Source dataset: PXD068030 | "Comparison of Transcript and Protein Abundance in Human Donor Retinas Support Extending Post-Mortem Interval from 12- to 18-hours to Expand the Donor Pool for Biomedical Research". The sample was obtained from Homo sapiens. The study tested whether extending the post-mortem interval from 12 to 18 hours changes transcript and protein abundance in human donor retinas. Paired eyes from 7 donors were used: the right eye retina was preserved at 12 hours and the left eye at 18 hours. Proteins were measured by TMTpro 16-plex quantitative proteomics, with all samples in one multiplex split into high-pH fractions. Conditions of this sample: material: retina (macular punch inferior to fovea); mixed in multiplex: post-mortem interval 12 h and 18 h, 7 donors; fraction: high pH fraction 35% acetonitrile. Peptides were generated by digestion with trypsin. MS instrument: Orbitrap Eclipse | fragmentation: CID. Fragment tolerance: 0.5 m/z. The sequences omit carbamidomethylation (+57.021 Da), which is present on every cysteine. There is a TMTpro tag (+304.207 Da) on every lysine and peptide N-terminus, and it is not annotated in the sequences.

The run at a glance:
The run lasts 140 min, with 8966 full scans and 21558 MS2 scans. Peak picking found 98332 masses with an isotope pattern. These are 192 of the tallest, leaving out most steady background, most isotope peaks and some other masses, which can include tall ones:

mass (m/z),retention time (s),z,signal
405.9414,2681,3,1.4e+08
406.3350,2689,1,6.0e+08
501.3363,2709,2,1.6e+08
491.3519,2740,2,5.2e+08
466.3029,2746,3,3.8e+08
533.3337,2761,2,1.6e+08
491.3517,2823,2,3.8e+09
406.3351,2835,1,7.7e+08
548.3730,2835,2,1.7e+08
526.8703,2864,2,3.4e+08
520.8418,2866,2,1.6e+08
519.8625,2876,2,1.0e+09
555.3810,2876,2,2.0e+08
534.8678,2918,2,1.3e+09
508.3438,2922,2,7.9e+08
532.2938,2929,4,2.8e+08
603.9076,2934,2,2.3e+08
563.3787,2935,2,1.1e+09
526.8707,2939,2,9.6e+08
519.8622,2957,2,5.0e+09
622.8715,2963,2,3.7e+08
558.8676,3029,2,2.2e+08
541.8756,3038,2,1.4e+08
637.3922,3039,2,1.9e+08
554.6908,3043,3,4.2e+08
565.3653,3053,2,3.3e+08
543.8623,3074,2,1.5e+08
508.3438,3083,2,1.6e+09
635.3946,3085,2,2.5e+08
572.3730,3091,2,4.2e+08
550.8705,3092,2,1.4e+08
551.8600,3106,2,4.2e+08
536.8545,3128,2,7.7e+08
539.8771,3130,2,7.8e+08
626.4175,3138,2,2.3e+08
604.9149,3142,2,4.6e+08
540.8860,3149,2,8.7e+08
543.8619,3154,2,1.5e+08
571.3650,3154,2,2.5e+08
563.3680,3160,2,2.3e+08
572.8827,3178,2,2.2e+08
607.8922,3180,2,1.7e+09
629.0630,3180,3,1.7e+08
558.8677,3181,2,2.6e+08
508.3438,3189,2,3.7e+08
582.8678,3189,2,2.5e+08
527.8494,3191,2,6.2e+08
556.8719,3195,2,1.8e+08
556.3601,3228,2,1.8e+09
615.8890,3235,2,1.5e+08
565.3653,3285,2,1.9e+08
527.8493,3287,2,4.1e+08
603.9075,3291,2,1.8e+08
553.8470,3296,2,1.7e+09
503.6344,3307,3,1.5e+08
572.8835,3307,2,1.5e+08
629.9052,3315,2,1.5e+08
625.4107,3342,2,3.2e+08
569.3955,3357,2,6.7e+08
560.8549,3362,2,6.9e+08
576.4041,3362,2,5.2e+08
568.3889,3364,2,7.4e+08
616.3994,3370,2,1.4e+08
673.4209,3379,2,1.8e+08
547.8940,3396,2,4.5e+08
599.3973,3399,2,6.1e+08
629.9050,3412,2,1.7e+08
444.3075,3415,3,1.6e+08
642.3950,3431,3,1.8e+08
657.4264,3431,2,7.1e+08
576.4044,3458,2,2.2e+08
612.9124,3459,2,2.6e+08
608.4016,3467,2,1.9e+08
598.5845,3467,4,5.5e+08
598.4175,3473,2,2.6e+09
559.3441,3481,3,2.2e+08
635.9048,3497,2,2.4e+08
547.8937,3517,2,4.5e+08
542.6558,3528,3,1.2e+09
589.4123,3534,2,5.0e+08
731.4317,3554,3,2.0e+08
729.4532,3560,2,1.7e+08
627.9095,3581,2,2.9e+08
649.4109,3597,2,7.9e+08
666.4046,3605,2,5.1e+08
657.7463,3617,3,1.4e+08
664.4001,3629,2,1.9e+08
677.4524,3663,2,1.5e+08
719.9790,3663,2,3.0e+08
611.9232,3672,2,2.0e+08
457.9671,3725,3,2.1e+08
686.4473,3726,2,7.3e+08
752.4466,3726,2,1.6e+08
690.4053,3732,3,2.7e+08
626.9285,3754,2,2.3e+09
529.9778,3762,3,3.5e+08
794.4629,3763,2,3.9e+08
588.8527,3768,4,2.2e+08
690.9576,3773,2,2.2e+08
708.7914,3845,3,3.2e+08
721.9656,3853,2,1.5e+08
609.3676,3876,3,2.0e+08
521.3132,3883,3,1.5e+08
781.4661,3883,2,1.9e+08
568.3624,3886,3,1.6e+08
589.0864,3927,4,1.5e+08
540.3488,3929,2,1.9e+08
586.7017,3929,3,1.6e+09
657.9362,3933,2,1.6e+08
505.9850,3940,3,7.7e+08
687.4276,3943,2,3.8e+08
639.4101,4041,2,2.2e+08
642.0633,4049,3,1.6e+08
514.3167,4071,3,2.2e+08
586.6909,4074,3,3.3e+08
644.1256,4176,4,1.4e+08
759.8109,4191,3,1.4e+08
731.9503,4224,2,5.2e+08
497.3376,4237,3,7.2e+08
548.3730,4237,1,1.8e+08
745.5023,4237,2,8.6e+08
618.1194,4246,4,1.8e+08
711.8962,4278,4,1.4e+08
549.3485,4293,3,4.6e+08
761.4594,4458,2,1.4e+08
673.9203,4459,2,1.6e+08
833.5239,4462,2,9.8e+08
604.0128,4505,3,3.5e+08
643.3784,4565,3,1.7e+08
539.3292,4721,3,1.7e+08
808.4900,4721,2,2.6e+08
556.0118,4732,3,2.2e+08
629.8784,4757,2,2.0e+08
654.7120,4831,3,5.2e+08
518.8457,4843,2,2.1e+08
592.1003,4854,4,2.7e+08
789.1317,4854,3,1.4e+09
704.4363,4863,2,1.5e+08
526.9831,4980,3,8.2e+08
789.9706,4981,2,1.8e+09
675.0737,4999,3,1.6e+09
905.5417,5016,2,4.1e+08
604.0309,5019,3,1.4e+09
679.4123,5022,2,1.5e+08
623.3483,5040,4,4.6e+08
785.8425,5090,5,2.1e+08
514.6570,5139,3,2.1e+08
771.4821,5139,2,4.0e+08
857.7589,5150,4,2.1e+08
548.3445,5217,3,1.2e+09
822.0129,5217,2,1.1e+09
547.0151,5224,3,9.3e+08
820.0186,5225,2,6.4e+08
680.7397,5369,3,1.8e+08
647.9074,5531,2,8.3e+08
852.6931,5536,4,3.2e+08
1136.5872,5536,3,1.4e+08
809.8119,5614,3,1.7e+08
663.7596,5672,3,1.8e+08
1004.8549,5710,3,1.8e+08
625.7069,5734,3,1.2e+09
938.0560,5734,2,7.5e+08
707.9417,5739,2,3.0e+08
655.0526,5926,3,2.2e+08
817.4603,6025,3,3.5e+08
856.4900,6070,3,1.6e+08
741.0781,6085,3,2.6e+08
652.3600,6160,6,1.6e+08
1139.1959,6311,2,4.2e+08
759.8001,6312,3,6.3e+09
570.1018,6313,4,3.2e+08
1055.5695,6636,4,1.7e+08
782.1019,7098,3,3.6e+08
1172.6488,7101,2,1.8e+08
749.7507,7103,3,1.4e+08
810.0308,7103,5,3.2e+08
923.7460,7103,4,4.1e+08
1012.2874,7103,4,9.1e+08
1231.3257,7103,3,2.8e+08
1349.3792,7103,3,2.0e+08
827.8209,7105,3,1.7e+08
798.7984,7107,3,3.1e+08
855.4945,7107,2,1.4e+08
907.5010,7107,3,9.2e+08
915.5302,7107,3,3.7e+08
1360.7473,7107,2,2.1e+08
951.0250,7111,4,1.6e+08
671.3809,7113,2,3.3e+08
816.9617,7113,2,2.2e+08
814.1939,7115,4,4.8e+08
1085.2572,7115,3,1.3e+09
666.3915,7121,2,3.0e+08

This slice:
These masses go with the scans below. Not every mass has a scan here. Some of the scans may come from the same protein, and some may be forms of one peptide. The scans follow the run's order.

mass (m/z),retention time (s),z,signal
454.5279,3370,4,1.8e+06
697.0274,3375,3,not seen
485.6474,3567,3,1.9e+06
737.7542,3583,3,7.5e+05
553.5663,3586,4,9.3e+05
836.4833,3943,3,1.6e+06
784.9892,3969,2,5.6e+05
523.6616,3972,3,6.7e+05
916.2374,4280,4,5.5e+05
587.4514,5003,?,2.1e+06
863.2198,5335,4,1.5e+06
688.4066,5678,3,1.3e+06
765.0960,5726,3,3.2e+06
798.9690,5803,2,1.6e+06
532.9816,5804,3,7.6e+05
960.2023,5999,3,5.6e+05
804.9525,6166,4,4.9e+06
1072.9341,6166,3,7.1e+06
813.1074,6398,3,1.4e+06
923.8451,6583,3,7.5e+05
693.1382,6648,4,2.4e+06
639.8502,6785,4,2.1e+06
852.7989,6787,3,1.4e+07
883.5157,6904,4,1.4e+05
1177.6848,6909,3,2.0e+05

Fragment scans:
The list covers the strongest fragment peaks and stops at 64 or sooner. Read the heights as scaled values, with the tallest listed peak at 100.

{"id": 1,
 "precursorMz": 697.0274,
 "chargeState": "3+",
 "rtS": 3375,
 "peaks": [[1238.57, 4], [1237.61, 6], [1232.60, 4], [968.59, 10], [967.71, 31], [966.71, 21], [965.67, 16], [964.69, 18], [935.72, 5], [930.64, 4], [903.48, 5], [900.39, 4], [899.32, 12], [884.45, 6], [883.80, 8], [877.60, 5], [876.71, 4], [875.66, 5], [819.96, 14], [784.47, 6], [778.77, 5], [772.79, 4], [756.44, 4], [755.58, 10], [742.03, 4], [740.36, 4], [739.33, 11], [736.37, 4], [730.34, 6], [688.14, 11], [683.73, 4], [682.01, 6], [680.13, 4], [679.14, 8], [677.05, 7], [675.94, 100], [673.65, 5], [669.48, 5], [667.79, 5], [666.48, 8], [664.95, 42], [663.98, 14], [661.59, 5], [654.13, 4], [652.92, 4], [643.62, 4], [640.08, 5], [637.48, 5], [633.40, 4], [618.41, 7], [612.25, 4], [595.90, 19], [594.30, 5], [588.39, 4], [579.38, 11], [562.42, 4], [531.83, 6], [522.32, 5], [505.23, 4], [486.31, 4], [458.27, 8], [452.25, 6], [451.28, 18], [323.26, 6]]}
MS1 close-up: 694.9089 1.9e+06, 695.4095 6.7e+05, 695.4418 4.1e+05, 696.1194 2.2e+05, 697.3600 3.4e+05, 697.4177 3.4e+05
Peptide: SLLHCFQCCGAK
Est. probability: 0.99
Matched peaks:
m/z 675.94: b8++
m/z 595.90: b7++
m/z 451.28: y1
m/z 819.96: b11++
m/z 899.32: y5
m/z 579.38: y3
m/z 739.33: y4
m/z 755.58: b4 or b9++
m/z 458.27: b5++
m/z 618.41: b3
m/z 531.83: b6++
m/z 452.25: y1 isotope
m/z 667.79: y8++
m/z 522.32: y2
m/z 900.39: y5 isotope
m/z 740.36: y4 isotope
m/z 736.37: y9++

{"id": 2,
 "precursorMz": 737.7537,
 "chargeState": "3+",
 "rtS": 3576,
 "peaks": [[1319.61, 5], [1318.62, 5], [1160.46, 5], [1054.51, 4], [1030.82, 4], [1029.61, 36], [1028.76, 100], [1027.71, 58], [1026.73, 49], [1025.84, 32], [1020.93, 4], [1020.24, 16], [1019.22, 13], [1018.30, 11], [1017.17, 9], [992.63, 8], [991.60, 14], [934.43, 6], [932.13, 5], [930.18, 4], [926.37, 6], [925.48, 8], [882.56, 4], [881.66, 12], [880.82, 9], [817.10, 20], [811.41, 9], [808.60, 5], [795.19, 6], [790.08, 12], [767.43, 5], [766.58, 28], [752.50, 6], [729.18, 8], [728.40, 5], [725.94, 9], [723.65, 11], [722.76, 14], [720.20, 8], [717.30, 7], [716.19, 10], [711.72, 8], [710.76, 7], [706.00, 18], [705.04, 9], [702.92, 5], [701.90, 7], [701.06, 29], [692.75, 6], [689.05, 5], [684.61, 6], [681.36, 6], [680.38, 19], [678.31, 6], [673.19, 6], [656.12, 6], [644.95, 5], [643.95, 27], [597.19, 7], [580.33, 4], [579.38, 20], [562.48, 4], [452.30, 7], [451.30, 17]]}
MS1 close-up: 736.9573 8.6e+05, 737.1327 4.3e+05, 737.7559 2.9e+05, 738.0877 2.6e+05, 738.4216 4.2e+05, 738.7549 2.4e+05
Peptide: KFCLENMTQK
Est. probability: 0.99
Matched peaks:
m/z 1027.71: b3-NH3
m/z 1026.73: b3-H2O
m/z 701.06: b6++
m/z 766.58: b7++
m/z 643.95: b5++
m/z 579.38: y2
m/z 817.10: b8++
m/z 680.38: y3
m/z 451.30: y1
m/z 880.82: b9++
m/z 811.41: y4
m/z 925.48: y5
m/z 681.36: y3 isotope
m/z 926.37: y5 isotope
m/z 580.33: y2 isotope
m/z 1054.51: y6

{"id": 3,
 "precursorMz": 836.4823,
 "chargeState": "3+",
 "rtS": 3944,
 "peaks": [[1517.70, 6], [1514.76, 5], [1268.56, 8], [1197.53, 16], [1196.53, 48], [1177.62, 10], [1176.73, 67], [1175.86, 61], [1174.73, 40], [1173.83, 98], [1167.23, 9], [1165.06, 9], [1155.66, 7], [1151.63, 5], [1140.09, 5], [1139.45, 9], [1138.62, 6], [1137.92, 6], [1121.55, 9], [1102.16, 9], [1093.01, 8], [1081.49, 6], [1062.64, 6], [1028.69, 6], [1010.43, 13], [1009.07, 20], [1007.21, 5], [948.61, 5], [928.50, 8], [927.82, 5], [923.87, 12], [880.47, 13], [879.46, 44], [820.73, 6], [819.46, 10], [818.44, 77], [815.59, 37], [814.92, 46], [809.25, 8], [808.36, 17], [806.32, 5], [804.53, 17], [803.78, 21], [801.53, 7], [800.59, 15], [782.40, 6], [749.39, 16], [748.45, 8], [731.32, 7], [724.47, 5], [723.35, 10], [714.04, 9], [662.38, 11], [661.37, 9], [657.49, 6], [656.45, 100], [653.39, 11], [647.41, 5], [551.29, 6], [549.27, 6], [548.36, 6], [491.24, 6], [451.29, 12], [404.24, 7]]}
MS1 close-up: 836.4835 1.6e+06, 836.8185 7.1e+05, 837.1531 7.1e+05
Peptide: WGLSVYADKPETTK
Est. probability: 0.99
Matched peaks:
m/z 656.45: y6++
m/z 1196.53: b8
m/z 814.92: b9++
m/z 879.46: y5
m/z 1009.07: y13++
m/z 749.39: y8++
m/z 1197.53: b8 isotope
m/z 1010.43: b6
m/z 923.87: y11++
m/z 451.29: y1
m/z 653.39: y3
m/z 714.04: y7++
m/z 661.37: b3
m/z 928.50: b11++
m/z 748.45: b4
m/z 1081.49: b7
m/z 491.24: b1
m/z 782.40: y4
m/z 548.36: b2

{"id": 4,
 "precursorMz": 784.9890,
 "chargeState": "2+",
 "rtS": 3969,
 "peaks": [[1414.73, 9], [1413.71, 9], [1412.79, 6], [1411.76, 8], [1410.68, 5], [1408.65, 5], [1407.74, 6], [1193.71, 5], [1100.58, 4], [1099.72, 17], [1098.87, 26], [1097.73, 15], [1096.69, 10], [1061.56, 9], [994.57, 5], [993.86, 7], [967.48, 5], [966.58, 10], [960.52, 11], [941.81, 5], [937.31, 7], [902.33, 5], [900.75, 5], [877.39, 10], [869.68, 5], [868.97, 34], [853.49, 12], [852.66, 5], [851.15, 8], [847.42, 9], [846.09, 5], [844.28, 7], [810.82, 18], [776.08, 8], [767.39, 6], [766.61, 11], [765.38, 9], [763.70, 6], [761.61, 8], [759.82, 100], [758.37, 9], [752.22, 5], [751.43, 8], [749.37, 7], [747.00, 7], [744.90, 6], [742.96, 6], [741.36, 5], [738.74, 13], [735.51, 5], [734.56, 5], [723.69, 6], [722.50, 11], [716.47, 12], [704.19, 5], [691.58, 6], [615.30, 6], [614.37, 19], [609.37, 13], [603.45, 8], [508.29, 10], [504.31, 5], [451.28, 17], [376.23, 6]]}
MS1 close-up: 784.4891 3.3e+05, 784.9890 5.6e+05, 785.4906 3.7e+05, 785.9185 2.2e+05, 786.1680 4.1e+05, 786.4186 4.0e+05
Peptide: AQVLMLTGK
Est. probability: 0.99
Matched peaks:
m/z 451.28: y1
m/z 609.37: y3
m/z 853.49: y5
m/z 716.47: b4
m/z 722.50: y4
m/z 960.52: b6
m/z 966.58: y6
m/z 508.29: y2
m/z 847.42: b5
m/z 1061.56: b7
m/z 776.08: precursor-H2O++
m/z 603.45: b3
m/z 723.69: y4 isotope
m/z 376.23: b1
m/z 504.31: b2
m/z 1193.71: y8
m/z 967.48: y6 isotope

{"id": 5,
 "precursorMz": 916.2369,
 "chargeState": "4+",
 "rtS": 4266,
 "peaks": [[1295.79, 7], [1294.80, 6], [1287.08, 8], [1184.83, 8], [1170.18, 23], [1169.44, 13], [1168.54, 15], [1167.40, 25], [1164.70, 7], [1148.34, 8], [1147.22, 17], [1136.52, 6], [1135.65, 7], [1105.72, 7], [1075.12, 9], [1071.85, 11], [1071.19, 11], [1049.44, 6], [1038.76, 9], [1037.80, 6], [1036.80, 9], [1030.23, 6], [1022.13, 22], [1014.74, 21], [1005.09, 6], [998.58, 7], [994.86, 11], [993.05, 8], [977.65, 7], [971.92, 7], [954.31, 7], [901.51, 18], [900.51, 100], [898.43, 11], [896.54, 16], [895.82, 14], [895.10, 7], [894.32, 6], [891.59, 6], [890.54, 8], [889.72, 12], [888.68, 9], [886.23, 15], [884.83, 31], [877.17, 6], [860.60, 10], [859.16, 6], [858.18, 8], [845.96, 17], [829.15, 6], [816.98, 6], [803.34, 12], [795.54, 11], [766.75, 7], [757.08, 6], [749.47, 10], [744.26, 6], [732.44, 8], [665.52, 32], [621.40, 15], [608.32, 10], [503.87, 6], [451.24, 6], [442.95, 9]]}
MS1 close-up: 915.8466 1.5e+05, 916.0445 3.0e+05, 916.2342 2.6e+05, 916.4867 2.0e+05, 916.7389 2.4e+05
Peptide: FKPAYNPYTEPSM(+15.99)EVFSYHQGLK
Est. probability: 0.99
Matched peaks:
m/z 665.52: b6++
m/z 884.83: b2
m/z 1167.40: y17++
m/z 1014.74: b20+++
m/z 845.96: b9++
m/z 621.40: y3
m/z 795.54: b8++
m/z 1071.19: y22+++ or b22+++
m/z 749.47: y4
m/z 608.32: b5++
m/z 442.95: b2++
m/z 732.44: y4-NH3
m/z 1049.44: y6
m/z 451.24: y1

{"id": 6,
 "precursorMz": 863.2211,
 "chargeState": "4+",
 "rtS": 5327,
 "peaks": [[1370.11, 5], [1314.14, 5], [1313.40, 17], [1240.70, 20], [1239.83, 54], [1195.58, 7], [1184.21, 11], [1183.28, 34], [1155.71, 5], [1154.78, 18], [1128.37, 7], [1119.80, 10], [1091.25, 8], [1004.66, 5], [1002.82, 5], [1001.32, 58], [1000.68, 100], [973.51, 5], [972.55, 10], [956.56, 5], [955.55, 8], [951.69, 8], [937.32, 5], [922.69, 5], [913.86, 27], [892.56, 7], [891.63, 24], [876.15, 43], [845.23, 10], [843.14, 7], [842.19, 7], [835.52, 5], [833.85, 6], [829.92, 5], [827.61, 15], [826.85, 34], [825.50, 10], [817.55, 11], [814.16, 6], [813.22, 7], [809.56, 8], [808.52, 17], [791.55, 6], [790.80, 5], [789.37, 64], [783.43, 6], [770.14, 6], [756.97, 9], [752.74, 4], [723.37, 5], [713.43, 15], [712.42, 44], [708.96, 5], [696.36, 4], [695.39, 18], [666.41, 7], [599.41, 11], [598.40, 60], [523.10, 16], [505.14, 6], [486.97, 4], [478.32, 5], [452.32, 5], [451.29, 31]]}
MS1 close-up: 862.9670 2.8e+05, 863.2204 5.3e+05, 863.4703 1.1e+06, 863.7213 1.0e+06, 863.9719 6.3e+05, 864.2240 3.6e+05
Peptide: TFIGPGGNM(+15.99)PGYLRPETAQGIFLNFK
Est. probability: 0.90
Matched peaks:
m/z 598.40: y2
m/z 1239.83: b21++
m/z 712.42: y3
m/z 1183.28: b20++
m/z 451.29: y1
m/z 891.63: b14++
m/z 1154.78: b19++
m/z 1313.40: b22++
m/z 808.52: y4-NH3
m/z 713.43: y3 isotope
m/z 599.41: y2 isotope
m/z 825.50: y4
m/z 972.55: y5
m/z 756.97: b12++
m/z 809.56: y4-NH3 isotope
m/z 955.55: y5-NH3
m/z 1128.37: y17++
m/z 666.41: b3
m/z 1195.58: b9
m/z 973.51: y5 isotope
m/z 723.37: b4
m/z 1004.66: b16++
m/z 452.32: y1 isotope
m/z 956.56: y5-NH3 isotope
m/z 486.97: y5++

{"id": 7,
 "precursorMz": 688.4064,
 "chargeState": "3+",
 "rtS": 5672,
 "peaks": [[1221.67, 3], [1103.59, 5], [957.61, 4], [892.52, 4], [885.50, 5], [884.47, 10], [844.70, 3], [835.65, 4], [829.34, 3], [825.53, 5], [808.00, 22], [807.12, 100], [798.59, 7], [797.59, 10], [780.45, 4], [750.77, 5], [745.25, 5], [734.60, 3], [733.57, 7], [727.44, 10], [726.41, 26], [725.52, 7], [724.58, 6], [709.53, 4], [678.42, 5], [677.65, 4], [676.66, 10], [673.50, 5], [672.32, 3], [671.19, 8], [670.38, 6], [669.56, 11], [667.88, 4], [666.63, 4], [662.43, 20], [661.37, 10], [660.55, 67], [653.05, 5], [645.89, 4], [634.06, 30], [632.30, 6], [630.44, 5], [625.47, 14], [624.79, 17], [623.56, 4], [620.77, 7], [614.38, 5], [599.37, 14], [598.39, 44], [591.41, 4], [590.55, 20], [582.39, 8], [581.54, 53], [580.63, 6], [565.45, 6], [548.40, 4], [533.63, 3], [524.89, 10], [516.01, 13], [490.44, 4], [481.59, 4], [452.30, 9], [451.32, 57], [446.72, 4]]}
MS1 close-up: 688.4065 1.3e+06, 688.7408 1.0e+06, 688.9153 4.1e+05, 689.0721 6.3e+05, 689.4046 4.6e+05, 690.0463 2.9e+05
Peptide: DVIFLSSLSAQFK
Est. probability: 0.99
Matched peaks:
m/z 807.12: b12++
m/z 660.55: b10-H2O++
m/z 451.32: y1
m/z 581.54: b8-H2O++
m/z 598.39: y2
m/z 634.06: b9++ or y9-H2O++
m/z 726.41: y3
m/z 590.55: b8++
m/z 624.79: b9-H2O++
m/z 599.37: y2 isotope
m/z 669.56: b10++
m/z 524.89: b7-H2O++
m/z 884.47: y5
m/z 797.59: y4
m/z 727.44: y3 isotope
m/z 452.30: y1 isotope
m/z 798.59: y4 isotope
m/z 632.30: b3
m/z 885.50: y5 isotope
m/z 614.38: b3-H2O
m/z 780.45: y4-NH3
m/z 892.52: b5

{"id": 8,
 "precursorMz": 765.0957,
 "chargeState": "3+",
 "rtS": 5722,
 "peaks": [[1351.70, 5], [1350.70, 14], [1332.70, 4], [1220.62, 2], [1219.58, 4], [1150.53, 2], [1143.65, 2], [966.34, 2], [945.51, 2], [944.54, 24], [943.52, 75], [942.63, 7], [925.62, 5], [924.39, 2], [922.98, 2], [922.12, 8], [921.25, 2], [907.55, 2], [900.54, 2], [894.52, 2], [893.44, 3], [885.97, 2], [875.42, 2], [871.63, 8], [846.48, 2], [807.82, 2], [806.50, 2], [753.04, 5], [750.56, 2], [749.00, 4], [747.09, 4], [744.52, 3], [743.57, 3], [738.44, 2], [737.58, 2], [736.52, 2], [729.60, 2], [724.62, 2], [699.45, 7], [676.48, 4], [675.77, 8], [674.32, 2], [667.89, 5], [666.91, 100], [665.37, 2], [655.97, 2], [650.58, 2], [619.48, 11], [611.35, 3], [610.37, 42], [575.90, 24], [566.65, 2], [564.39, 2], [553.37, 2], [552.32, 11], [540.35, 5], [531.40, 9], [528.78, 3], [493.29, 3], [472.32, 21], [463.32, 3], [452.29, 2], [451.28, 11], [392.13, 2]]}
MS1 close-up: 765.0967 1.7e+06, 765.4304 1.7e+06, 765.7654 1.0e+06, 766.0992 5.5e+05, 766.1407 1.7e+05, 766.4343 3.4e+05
Peptide: VTTEASWASLPFFTK
Est. probability: 0.99
Matched peaks:
m/z 666.91: b10-H2O++
m/z 943.52: y5
m/z 610.37: b9-H2O++
m/z 944.54: y5 isotope
m/z 575.90: b8++
m/z 472.32: y5++
m/z 1350.70: b10
m/z 619.48: b9++
m/z 451.28: y1
m/z 552.32: y2
m/z 531.40: b7-H2O++
m/z 871.63: b13++
m/z 922.12: b14++
m/z 675.77: b10++
m/z 699.45: y3
m/z 540.35: b7++
m/z 1351.70: b10 isotope
m/z 1332.70: b10-H2O
m/z 1219.58: b9-H2O
m/z 528.78: y6++
m/z 893.44: b6
m/z 846.48: y4
m/z 885.97: y13-H2O++
m/z 806.50: b5
m/z 875.42: b6-H2O
m/z 553.37: y2 isotope
m/z 1150.53: b8
m/z 1143.65: y7
m/z 894.52: b6 isotope
m/z 1220.62: b9-H2O isotope
m/z 452.29: y1 isotope

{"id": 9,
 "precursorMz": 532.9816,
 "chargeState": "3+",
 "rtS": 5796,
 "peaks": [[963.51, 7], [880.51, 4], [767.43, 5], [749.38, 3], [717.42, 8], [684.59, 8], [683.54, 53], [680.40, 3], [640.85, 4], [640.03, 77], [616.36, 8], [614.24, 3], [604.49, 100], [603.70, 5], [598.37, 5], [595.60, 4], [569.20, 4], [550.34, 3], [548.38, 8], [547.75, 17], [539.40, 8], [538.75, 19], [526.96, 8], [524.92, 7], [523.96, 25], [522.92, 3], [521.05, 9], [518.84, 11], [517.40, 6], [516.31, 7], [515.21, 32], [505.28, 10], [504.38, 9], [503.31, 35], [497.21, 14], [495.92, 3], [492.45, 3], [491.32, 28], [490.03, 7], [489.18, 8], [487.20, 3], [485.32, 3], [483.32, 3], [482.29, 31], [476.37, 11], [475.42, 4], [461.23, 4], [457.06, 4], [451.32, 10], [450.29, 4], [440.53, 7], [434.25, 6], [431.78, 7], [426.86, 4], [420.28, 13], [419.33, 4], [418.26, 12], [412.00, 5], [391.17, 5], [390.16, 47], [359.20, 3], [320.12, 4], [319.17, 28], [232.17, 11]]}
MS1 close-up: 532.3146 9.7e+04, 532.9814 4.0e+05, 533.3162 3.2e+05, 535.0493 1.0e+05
Peptide: LFDSLTLLASGR
Est. probability: 0.99
Matched peaks:
m/z 604.49: b8++
m/z 640.03: b9++
m/z 683.54: b10++
m/z 390.16: y4
m/z 503.31: y5
m/z 482.29: b6-H2O++
m/z 319.17: y3
m/z 491.32: b6++
m/z 538.75: b7-H2O++
m/z 547.75: b7++
m/z 418.26: b1
m/z 232.17: y2
m/z 504.38: y5 isotope
m/z 616.36: y6
m/z 717.42: y7
m/z 526.96: precursor-H2O+++
m/z 963.51: b6-H2O
m/z 598.37: y6-H2O
m/z 391.17: y4 isotope
m/z 767.43: b4
m/z 419.33: b1 isotope
m/z 880.51: b5
m/z 485.32: y5-H2O
m/z 359.20: y7++
m/z 749.38: b4-H2O
m/z 680.40: b3

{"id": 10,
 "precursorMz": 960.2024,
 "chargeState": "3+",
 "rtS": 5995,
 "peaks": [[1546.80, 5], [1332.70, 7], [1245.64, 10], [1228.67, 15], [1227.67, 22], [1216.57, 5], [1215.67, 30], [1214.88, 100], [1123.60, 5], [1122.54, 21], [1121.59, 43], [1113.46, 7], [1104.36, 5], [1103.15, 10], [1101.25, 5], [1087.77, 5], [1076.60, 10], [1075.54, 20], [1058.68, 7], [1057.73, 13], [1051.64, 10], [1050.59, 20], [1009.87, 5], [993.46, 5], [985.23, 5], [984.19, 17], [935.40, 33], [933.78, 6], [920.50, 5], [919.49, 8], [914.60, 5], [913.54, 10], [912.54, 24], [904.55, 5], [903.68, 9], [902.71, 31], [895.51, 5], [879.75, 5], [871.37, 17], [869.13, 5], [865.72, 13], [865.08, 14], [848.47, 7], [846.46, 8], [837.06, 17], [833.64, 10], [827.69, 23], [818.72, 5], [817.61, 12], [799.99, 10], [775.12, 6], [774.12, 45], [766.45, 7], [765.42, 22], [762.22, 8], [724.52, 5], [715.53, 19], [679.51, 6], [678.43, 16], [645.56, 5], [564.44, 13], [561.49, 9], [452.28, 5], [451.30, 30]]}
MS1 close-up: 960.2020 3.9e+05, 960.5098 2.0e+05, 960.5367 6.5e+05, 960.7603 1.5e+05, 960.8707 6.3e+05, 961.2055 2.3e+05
Peptide: LTESLAMAPASAVSGLYFSNLK
Est. probability: 0.99
Matched peaks:
m/z 1214.88: b21++
m/z 774.12: b13++
m/z 1121.59: b8
m/z 902.71: b16++
m/z 451.30: y1
m/z 912.54: y5
m/z 765.42: y4
m/z 1227.67: y8-H2O
m/z 1122.54: b8 isotope
m/z 1050.59: b7
m/z 1075.54: y6
m/z 715.53: b12-H2O++
m/z 984.19: b17++
m/z 837.06: b15-H2O++
m/z 678.43: y3
m/z 1057.73: b18++
m/z 564.44: y2
m/z 817.61: b14++
m/z 913.54: y5 isotope
m/z 1076.60: y6 isotope
m/z 1245.64: y8
m/z 1051.64: b7 isotope
m/z 561.49: b8++
m/z 919.49: b6
m/z 1332.70: y9
m/z 766.45: y4 isotope
m/z 848.47: b5
m/z 679.51: y3 isotope
m/z 879.75: y14++
m/z 452.28: y1 isotope
m/z 920.50: b6 isotope
m/z 724.52: b12++
m/z 1546.80: b13
m/z 1101.25: b19++
m/z 895.51: y5-NH3

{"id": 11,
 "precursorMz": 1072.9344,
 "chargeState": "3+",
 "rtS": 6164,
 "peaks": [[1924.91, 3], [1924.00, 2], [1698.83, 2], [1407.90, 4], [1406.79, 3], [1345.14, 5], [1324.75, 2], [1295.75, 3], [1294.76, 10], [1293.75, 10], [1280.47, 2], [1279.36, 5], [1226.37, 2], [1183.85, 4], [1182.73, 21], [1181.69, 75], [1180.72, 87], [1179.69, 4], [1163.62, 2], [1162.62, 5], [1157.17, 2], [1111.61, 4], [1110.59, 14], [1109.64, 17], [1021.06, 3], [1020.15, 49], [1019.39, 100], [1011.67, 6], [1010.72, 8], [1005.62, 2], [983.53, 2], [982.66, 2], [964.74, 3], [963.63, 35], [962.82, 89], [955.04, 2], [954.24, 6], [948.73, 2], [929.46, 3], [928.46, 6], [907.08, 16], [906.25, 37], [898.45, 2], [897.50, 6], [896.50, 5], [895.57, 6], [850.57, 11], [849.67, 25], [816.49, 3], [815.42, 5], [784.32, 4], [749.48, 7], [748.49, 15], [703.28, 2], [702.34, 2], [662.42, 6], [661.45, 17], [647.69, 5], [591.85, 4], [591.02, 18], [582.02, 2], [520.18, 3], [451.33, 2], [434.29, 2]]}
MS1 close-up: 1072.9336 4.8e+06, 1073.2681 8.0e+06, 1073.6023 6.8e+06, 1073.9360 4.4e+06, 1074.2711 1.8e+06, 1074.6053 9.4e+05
Peptide: ESVNYLVSQQNMLLIPTSFSPLK
Est. probability: 0.99
Matched peaks:
m/z 1019.39: b15++
m/z 962.82: b14++
m/z 1180.72: y8
m/z 1181.69: y8 isotope
m/z 906.25: b13++
m/z 849.67: b12++
m/z 591.02: y8++
m/z 1109.64: b7
m/z 661.45: y3
m/z 748.49: y4
m/z 1110.59: b7 isotope
m/z 1294.76: y9 isotope
m/z 1293.75: y9
m/z 749.48: y4 isotope
m/z 897.50: b5
m/z 662.42: y3 isotope
m/z 895.57: y5
m/z 1162.62: y8-H2O
m/z 1179.69: b8-NH3
m/z 1406.79: y10
m/z 982.66: y6
m/z 434.29: b1
m/z 1163.62: y8-H2O isotope
m/z 451.33: y1
m/z 898.45: b5 isotope
m/z 983.53: y6 isotope
m/z 1324.75: b9
m/z 1924.00: b14

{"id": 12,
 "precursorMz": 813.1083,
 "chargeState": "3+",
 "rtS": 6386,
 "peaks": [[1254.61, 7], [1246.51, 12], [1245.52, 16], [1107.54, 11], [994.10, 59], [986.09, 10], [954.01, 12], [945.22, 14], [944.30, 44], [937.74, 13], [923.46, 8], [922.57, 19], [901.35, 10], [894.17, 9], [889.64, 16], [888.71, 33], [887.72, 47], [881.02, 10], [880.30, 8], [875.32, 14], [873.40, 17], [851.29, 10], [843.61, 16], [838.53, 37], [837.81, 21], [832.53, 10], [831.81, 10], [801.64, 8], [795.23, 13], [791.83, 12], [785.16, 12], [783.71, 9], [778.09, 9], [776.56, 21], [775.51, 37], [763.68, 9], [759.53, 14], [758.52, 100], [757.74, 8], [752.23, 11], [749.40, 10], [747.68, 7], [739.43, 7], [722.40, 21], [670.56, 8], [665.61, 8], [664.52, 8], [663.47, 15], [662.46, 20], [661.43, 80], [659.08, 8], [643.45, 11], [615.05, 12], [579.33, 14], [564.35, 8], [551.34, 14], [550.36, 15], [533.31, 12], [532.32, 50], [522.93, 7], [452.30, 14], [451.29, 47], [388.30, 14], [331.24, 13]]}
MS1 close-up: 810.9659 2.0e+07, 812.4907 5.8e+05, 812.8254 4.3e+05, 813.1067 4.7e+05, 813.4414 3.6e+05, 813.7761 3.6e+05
Peptide: QVPN(+0.98)ESFFNFFNPLK
Est. probability: 0.50
Other candidates: Q(+0.98)VPNESFFNFFNPLK 0.45
These differ only in where the modification sits.
Matched peaks (first sequence):
m/z 758.52: b10++
m/z 661.43: y3
m/z 994.10: b14++
m/z 532.32: b2
m/z 451.29: y1
m/z 838.53: y11-H2O++
m/z 775.51: y4
m/z 776.56: y4 isotope
m/z 662.46: y3 isotope
m/z 922.57: y5
m/z 873.40: b5
m/z 452.30: y1 isotope
m/z 388.30: y4++
m/z 331.24: y3++
m/z 937.74: b13++
m/z 533.31: b2 isotope
m/z 643.45: y3-H2O
m/z 1107.54: b7
m/z 831.81: b11++
m/z 749.40: b10-H2O++
m/z 564.35: y2
m/z 923.46: y5 isotope
m/z 1254.61: b8
m/z 739.43: y9++

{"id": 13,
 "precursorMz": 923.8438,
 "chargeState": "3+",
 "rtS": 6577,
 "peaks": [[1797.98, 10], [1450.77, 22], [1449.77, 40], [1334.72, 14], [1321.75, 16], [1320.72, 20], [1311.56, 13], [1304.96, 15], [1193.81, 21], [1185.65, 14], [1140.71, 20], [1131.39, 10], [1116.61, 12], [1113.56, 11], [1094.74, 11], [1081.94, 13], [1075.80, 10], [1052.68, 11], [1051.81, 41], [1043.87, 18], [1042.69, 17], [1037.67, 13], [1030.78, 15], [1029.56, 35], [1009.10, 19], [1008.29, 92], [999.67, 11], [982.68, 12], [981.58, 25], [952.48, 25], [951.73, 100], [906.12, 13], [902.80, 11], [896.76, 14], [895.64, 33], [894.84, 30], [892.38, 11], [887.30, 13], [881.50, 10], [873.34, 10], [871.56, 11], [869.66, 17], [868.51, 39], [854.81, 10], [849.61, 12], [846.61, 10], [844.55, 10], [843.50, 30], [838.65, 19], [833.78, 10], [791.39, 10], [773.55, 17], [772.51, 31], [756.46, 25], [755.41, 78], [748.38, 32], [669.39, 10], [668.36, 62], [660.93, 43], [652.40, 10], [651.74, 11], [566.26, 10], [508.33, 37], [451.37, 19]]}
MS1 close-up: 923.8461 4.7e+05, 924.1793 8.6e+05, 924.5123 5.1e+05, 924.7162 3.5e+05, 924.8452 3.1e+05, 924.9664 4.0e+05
Peptide: GILAIAWSM(+15.99)ADPELLLSCGK
Est. probability: 0.99
Matched peaks:
m/z 951.73: b15++
m/z 1008.29: b16++
m/z 755.41: y4
m/z 668.36: y3
m/z 660.93: y9++
m/z 1051.81: b17++
m/z 1449.77: b11
m/z 868.51: y5
m/z 508.33: y2
m/z 1029.56: b7
m/z 772.51: b5
m/z 894.84: b14++
m/z 843.50: b6
m/z 981.58: y6
m/z 756.46: y4 isotope
m/z 1450.77: b11 isotope
m/z 1320.72: y9
m/z 838.65: b13++
m/z 451.37: y1
m/z 869.66: y5 isotope
m/z 1042.69: b17-H2O++
m/z 773.55: b5 isotope
m/z 1321.75: y9 isotope
m/z 1334.72: b10
m/z 982.68: y6 isotope
m/z 1116.61: b8
m/z 999.67: y15++
m/z 1094.74: y7
m/z 844.55: b6 isotope
m/z 669.39: y3 isotope

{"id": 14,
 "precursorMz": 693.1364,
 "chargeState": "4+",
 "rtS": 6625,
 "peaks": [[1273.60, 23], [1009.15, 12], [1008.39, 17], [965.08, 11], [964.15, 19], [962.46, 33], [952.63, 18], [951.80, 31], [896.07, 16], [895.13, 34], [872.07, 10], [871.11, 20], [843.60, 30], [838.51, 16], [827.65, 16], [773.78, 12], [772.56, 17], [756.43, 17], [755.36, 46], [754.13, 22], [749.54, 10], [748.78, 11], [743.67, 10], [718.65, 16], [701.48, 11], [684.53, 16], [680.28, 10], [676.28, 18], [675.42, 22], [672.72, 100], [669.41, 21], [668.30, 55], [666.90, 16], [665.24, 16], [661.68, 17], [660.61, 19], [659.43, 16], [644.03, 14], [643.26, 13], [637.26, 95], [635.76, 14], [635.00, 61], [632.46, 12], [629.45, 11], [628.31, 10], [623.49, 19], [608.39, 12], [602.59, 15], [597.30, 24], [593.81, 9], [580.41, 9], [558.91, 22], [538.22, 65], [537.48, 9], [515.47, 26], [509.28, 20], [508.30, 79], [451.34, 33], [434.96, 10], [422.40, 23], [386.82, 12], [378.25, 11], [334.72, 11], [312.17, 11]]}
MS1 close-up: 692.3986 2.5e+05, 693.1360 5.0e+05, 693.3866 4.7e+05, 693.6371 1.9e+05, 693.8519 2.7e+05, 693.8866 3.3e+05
Same neutral mass as scan 13, in a different charge state. Shared peaks include that scan's b6, b13++, b14++, b15++, y1, y2, y3 and y4.
Peptide: GILAIAWSM(+15.99)ADPELLLSCGK
Est. probability: 0.99
Matched peaks:
m/z 508.30: y2
m/z 668.30: y3
m/z 755.36: y4
m/z 895.13: b14++
m/z 451.34: y1
m/z 951.80: b15++
m/z 843.60: b6
m/z 754.13: y11++
m/z 669.41: y3 isotope
m/z 871.11: y13++
m/z 509.28: y2 isotope
m/z 964.15: y14++
m/z 756.43: y4 isotope
m/z 772.56: b5
m/z 718.65: y10++
m/z 659.43: b4
m/z 827.65: y12++
m/z 838.51: b13++
m/z 334.72: y3++
m/z 434.96: y5++

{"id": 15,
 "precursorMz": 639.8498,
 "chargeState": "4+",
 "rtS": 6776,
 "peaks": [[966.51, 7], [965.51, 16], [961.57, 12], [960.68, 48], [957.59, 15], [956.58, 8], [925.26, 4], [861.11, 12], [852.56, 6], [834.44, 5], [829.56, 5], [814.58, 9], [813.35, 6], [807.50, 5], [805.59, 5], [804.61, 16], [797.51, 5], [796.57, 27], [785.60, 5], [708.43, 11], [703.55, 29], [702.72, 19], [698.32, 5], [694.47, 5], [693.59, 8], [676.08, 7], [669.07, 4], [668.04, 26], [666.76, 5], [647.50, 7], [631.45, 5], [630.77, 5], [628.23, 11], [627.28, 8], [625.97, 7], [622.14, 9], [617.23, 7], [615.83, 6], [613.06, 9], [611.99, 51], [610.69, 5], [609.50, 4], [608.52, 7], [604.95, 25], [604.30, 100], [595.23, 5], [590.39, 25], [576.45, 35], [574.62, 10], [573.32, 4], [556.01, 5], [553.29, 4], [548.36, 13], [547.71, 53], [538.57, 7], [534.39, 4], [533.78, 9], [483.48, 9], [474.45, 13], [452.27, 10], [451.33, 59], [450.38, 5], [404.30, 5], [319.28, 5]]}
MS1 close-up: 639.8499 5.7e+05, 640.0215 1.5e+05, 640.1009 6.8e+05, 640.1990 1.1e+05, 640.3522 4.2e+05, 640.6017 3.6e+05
Peptide: TMLDSLWAAGQELQAWK
Est. probability: 0.99
Matched peaks:
m/z 604.30: y7++
m/z 451.33: y1
m/z 611.99: b8++
m/z 960.68: b15++
m/z 576.45: b7++
m/z 703.55: y10++
m/z 796.57: y11++
m/z 668.04: y9++
m/z 965.51: b6
m/z 804.61: b12++
m/z 861.11: b13++
m/z 708.43: y3
m/z 452.27: y1 isotope
m/z 483.48: b6++
m/z 966.51: b6 isotope
m/z 647.50: b9++
m/z 834.44: b5-H2O

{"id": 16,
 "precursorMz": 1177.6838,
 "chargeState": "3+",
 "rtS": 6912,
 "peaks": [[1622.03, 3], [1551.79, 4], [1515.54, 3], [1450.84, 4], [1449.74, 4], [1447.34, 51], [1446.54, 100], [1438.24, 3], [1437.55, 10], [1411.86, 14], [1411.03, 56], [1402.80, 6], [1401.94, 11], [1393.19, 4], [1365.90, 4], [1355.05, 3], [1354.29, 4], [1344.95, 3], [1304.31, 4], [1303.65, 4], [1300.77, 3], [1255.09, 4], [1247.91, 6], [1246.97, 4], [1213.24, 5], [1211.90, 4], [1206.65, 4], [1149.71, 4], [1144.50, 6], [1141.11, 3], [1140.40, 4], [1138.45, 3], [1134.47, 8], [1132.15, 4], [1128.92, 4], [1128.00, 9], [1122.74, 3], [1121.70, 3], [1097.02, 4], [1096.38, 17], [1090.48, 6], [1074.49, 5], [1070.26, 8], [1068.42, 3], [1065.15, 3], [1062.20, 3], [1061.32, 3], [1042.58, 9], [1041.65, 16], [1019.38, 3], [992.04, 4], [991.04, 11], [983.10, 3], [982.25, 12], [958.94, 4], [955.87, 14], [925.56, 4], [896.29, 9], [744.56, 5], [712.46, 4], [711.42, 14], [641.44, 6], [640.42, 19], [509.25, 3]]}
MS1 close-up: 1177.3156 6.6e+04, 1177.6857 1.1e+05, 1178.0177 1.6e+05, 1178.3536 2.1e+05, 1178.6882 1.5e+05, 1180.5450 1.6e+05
Peptide: KPEIAQVIASYTATGPEQLTLAPGQLIL
Est. probability: 0.90
Matched peaks:
m/z 1446.54: b22++
m/z 1411.03: b21++
m/z 640.42: y6
m/z 1041.65: b14++
m/z 711.42: y7
m/z 955.87: b12++
m/z 982.25: b13-H2O++
m/z 991.04: b13++
m/z 1401.94: b21-H2O++
m/z 1437.55: b22-H2O++
m/z 896.29: b11-H2O++
m/z 1070.26: b15++
m/z 641.44: y6 isotope
m/z 744.56: b8++
m/z 1354.29: b20++
m/z 1149.71: y11-NH3
m/z 925.56: y9
m/z 1303.65: b19++
m/z 1449.74: y14
m/z 712.46: y7 isotope
m/z 1450.84: y14 isotope
m/z 1622.03: y16

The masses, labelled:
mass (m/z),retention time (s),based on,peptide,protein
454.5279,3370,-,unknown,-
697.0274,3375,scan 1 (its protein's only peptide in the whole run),SLLHCFQCCGAK,SLC27A2 (rests on one peptide)
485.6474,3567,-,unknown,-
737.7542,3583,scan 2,KFCLENMTQK,DST
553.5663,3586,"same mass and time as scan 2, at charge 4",KFCLENMTQK,DST
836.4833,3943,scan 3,WGLSVYADKPETTK,ORM1
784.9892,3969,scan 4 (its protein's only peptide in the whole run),AQVLMLTGK,TTC5 (rests on one peptide)
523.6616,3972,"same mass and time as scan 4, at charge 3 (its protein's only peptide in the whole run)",AQVLMLTGK,TTC5 (rests on one peptide)
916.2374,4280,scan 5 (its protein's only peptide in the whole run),FKPAYNPYTEPSM(+15.99)EVFSYHQGLK,FARSA (rests on one peptide)
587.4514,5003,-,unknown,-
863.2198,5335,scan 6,TFIGPGGNM(+15.99)PGYLRPETAQGIFLNFK,GARS1
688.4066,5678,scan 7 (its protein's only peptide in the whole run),DVIFLSSLSAQFK,UBE4B (rests on one peptide)
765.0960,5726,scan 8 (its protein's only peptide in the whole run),VTTEASWASLPFFTK,FAM124A (rests on one peptide)
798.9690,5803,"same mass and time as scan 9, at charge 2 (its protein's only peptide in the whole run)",LFDSLTLLASGR,ABCG2 (rests on one peptide)
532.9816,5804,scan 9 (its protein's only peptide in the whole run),LFDSLTLLASGR,ABCG2 (rests on one peptide)
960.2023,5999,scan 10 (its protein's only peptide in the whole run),LTESLAMAPASAVSGLYFSNLK,MTR (rests on one peptide)
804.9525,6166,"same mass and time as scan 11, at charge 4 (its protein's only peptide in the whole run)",ESVNYLVSQQNMLLIPTSFSPLK,NIPSNAP3A (rests on one peptide)
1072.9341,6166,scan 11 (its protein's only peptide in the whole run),ESVNYLVSQQNMLLIPTSFSPLK,NIPSNAP3A (rests on one peptide)
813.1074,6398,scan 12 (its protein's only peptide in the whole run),QVPN(+0.98)ESFFNFFNPLK (site uncertain),NAP1L4 (rests on one peptide)
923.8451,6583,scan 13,GILAIAWSM(+15.99)ADPELLLSCGK,SEC31A
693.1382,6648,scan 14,GILAIAWSM(+15.99)ADPELLLSCGK,SEC31A
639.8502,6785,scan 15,TMLDSLWAAGQELQAWK,TKFC
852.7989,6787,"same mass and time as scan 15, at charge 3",TMLDSLWAAGQELQAWK,TKFC
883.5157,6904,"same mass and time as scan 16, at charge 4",KPEIAQVIASYTATGPEQLTLAPGQLIL,ITSN1
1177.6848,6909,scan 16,KPEIAQVIASYTATGPEQLTLAPGQLIL,ITSN1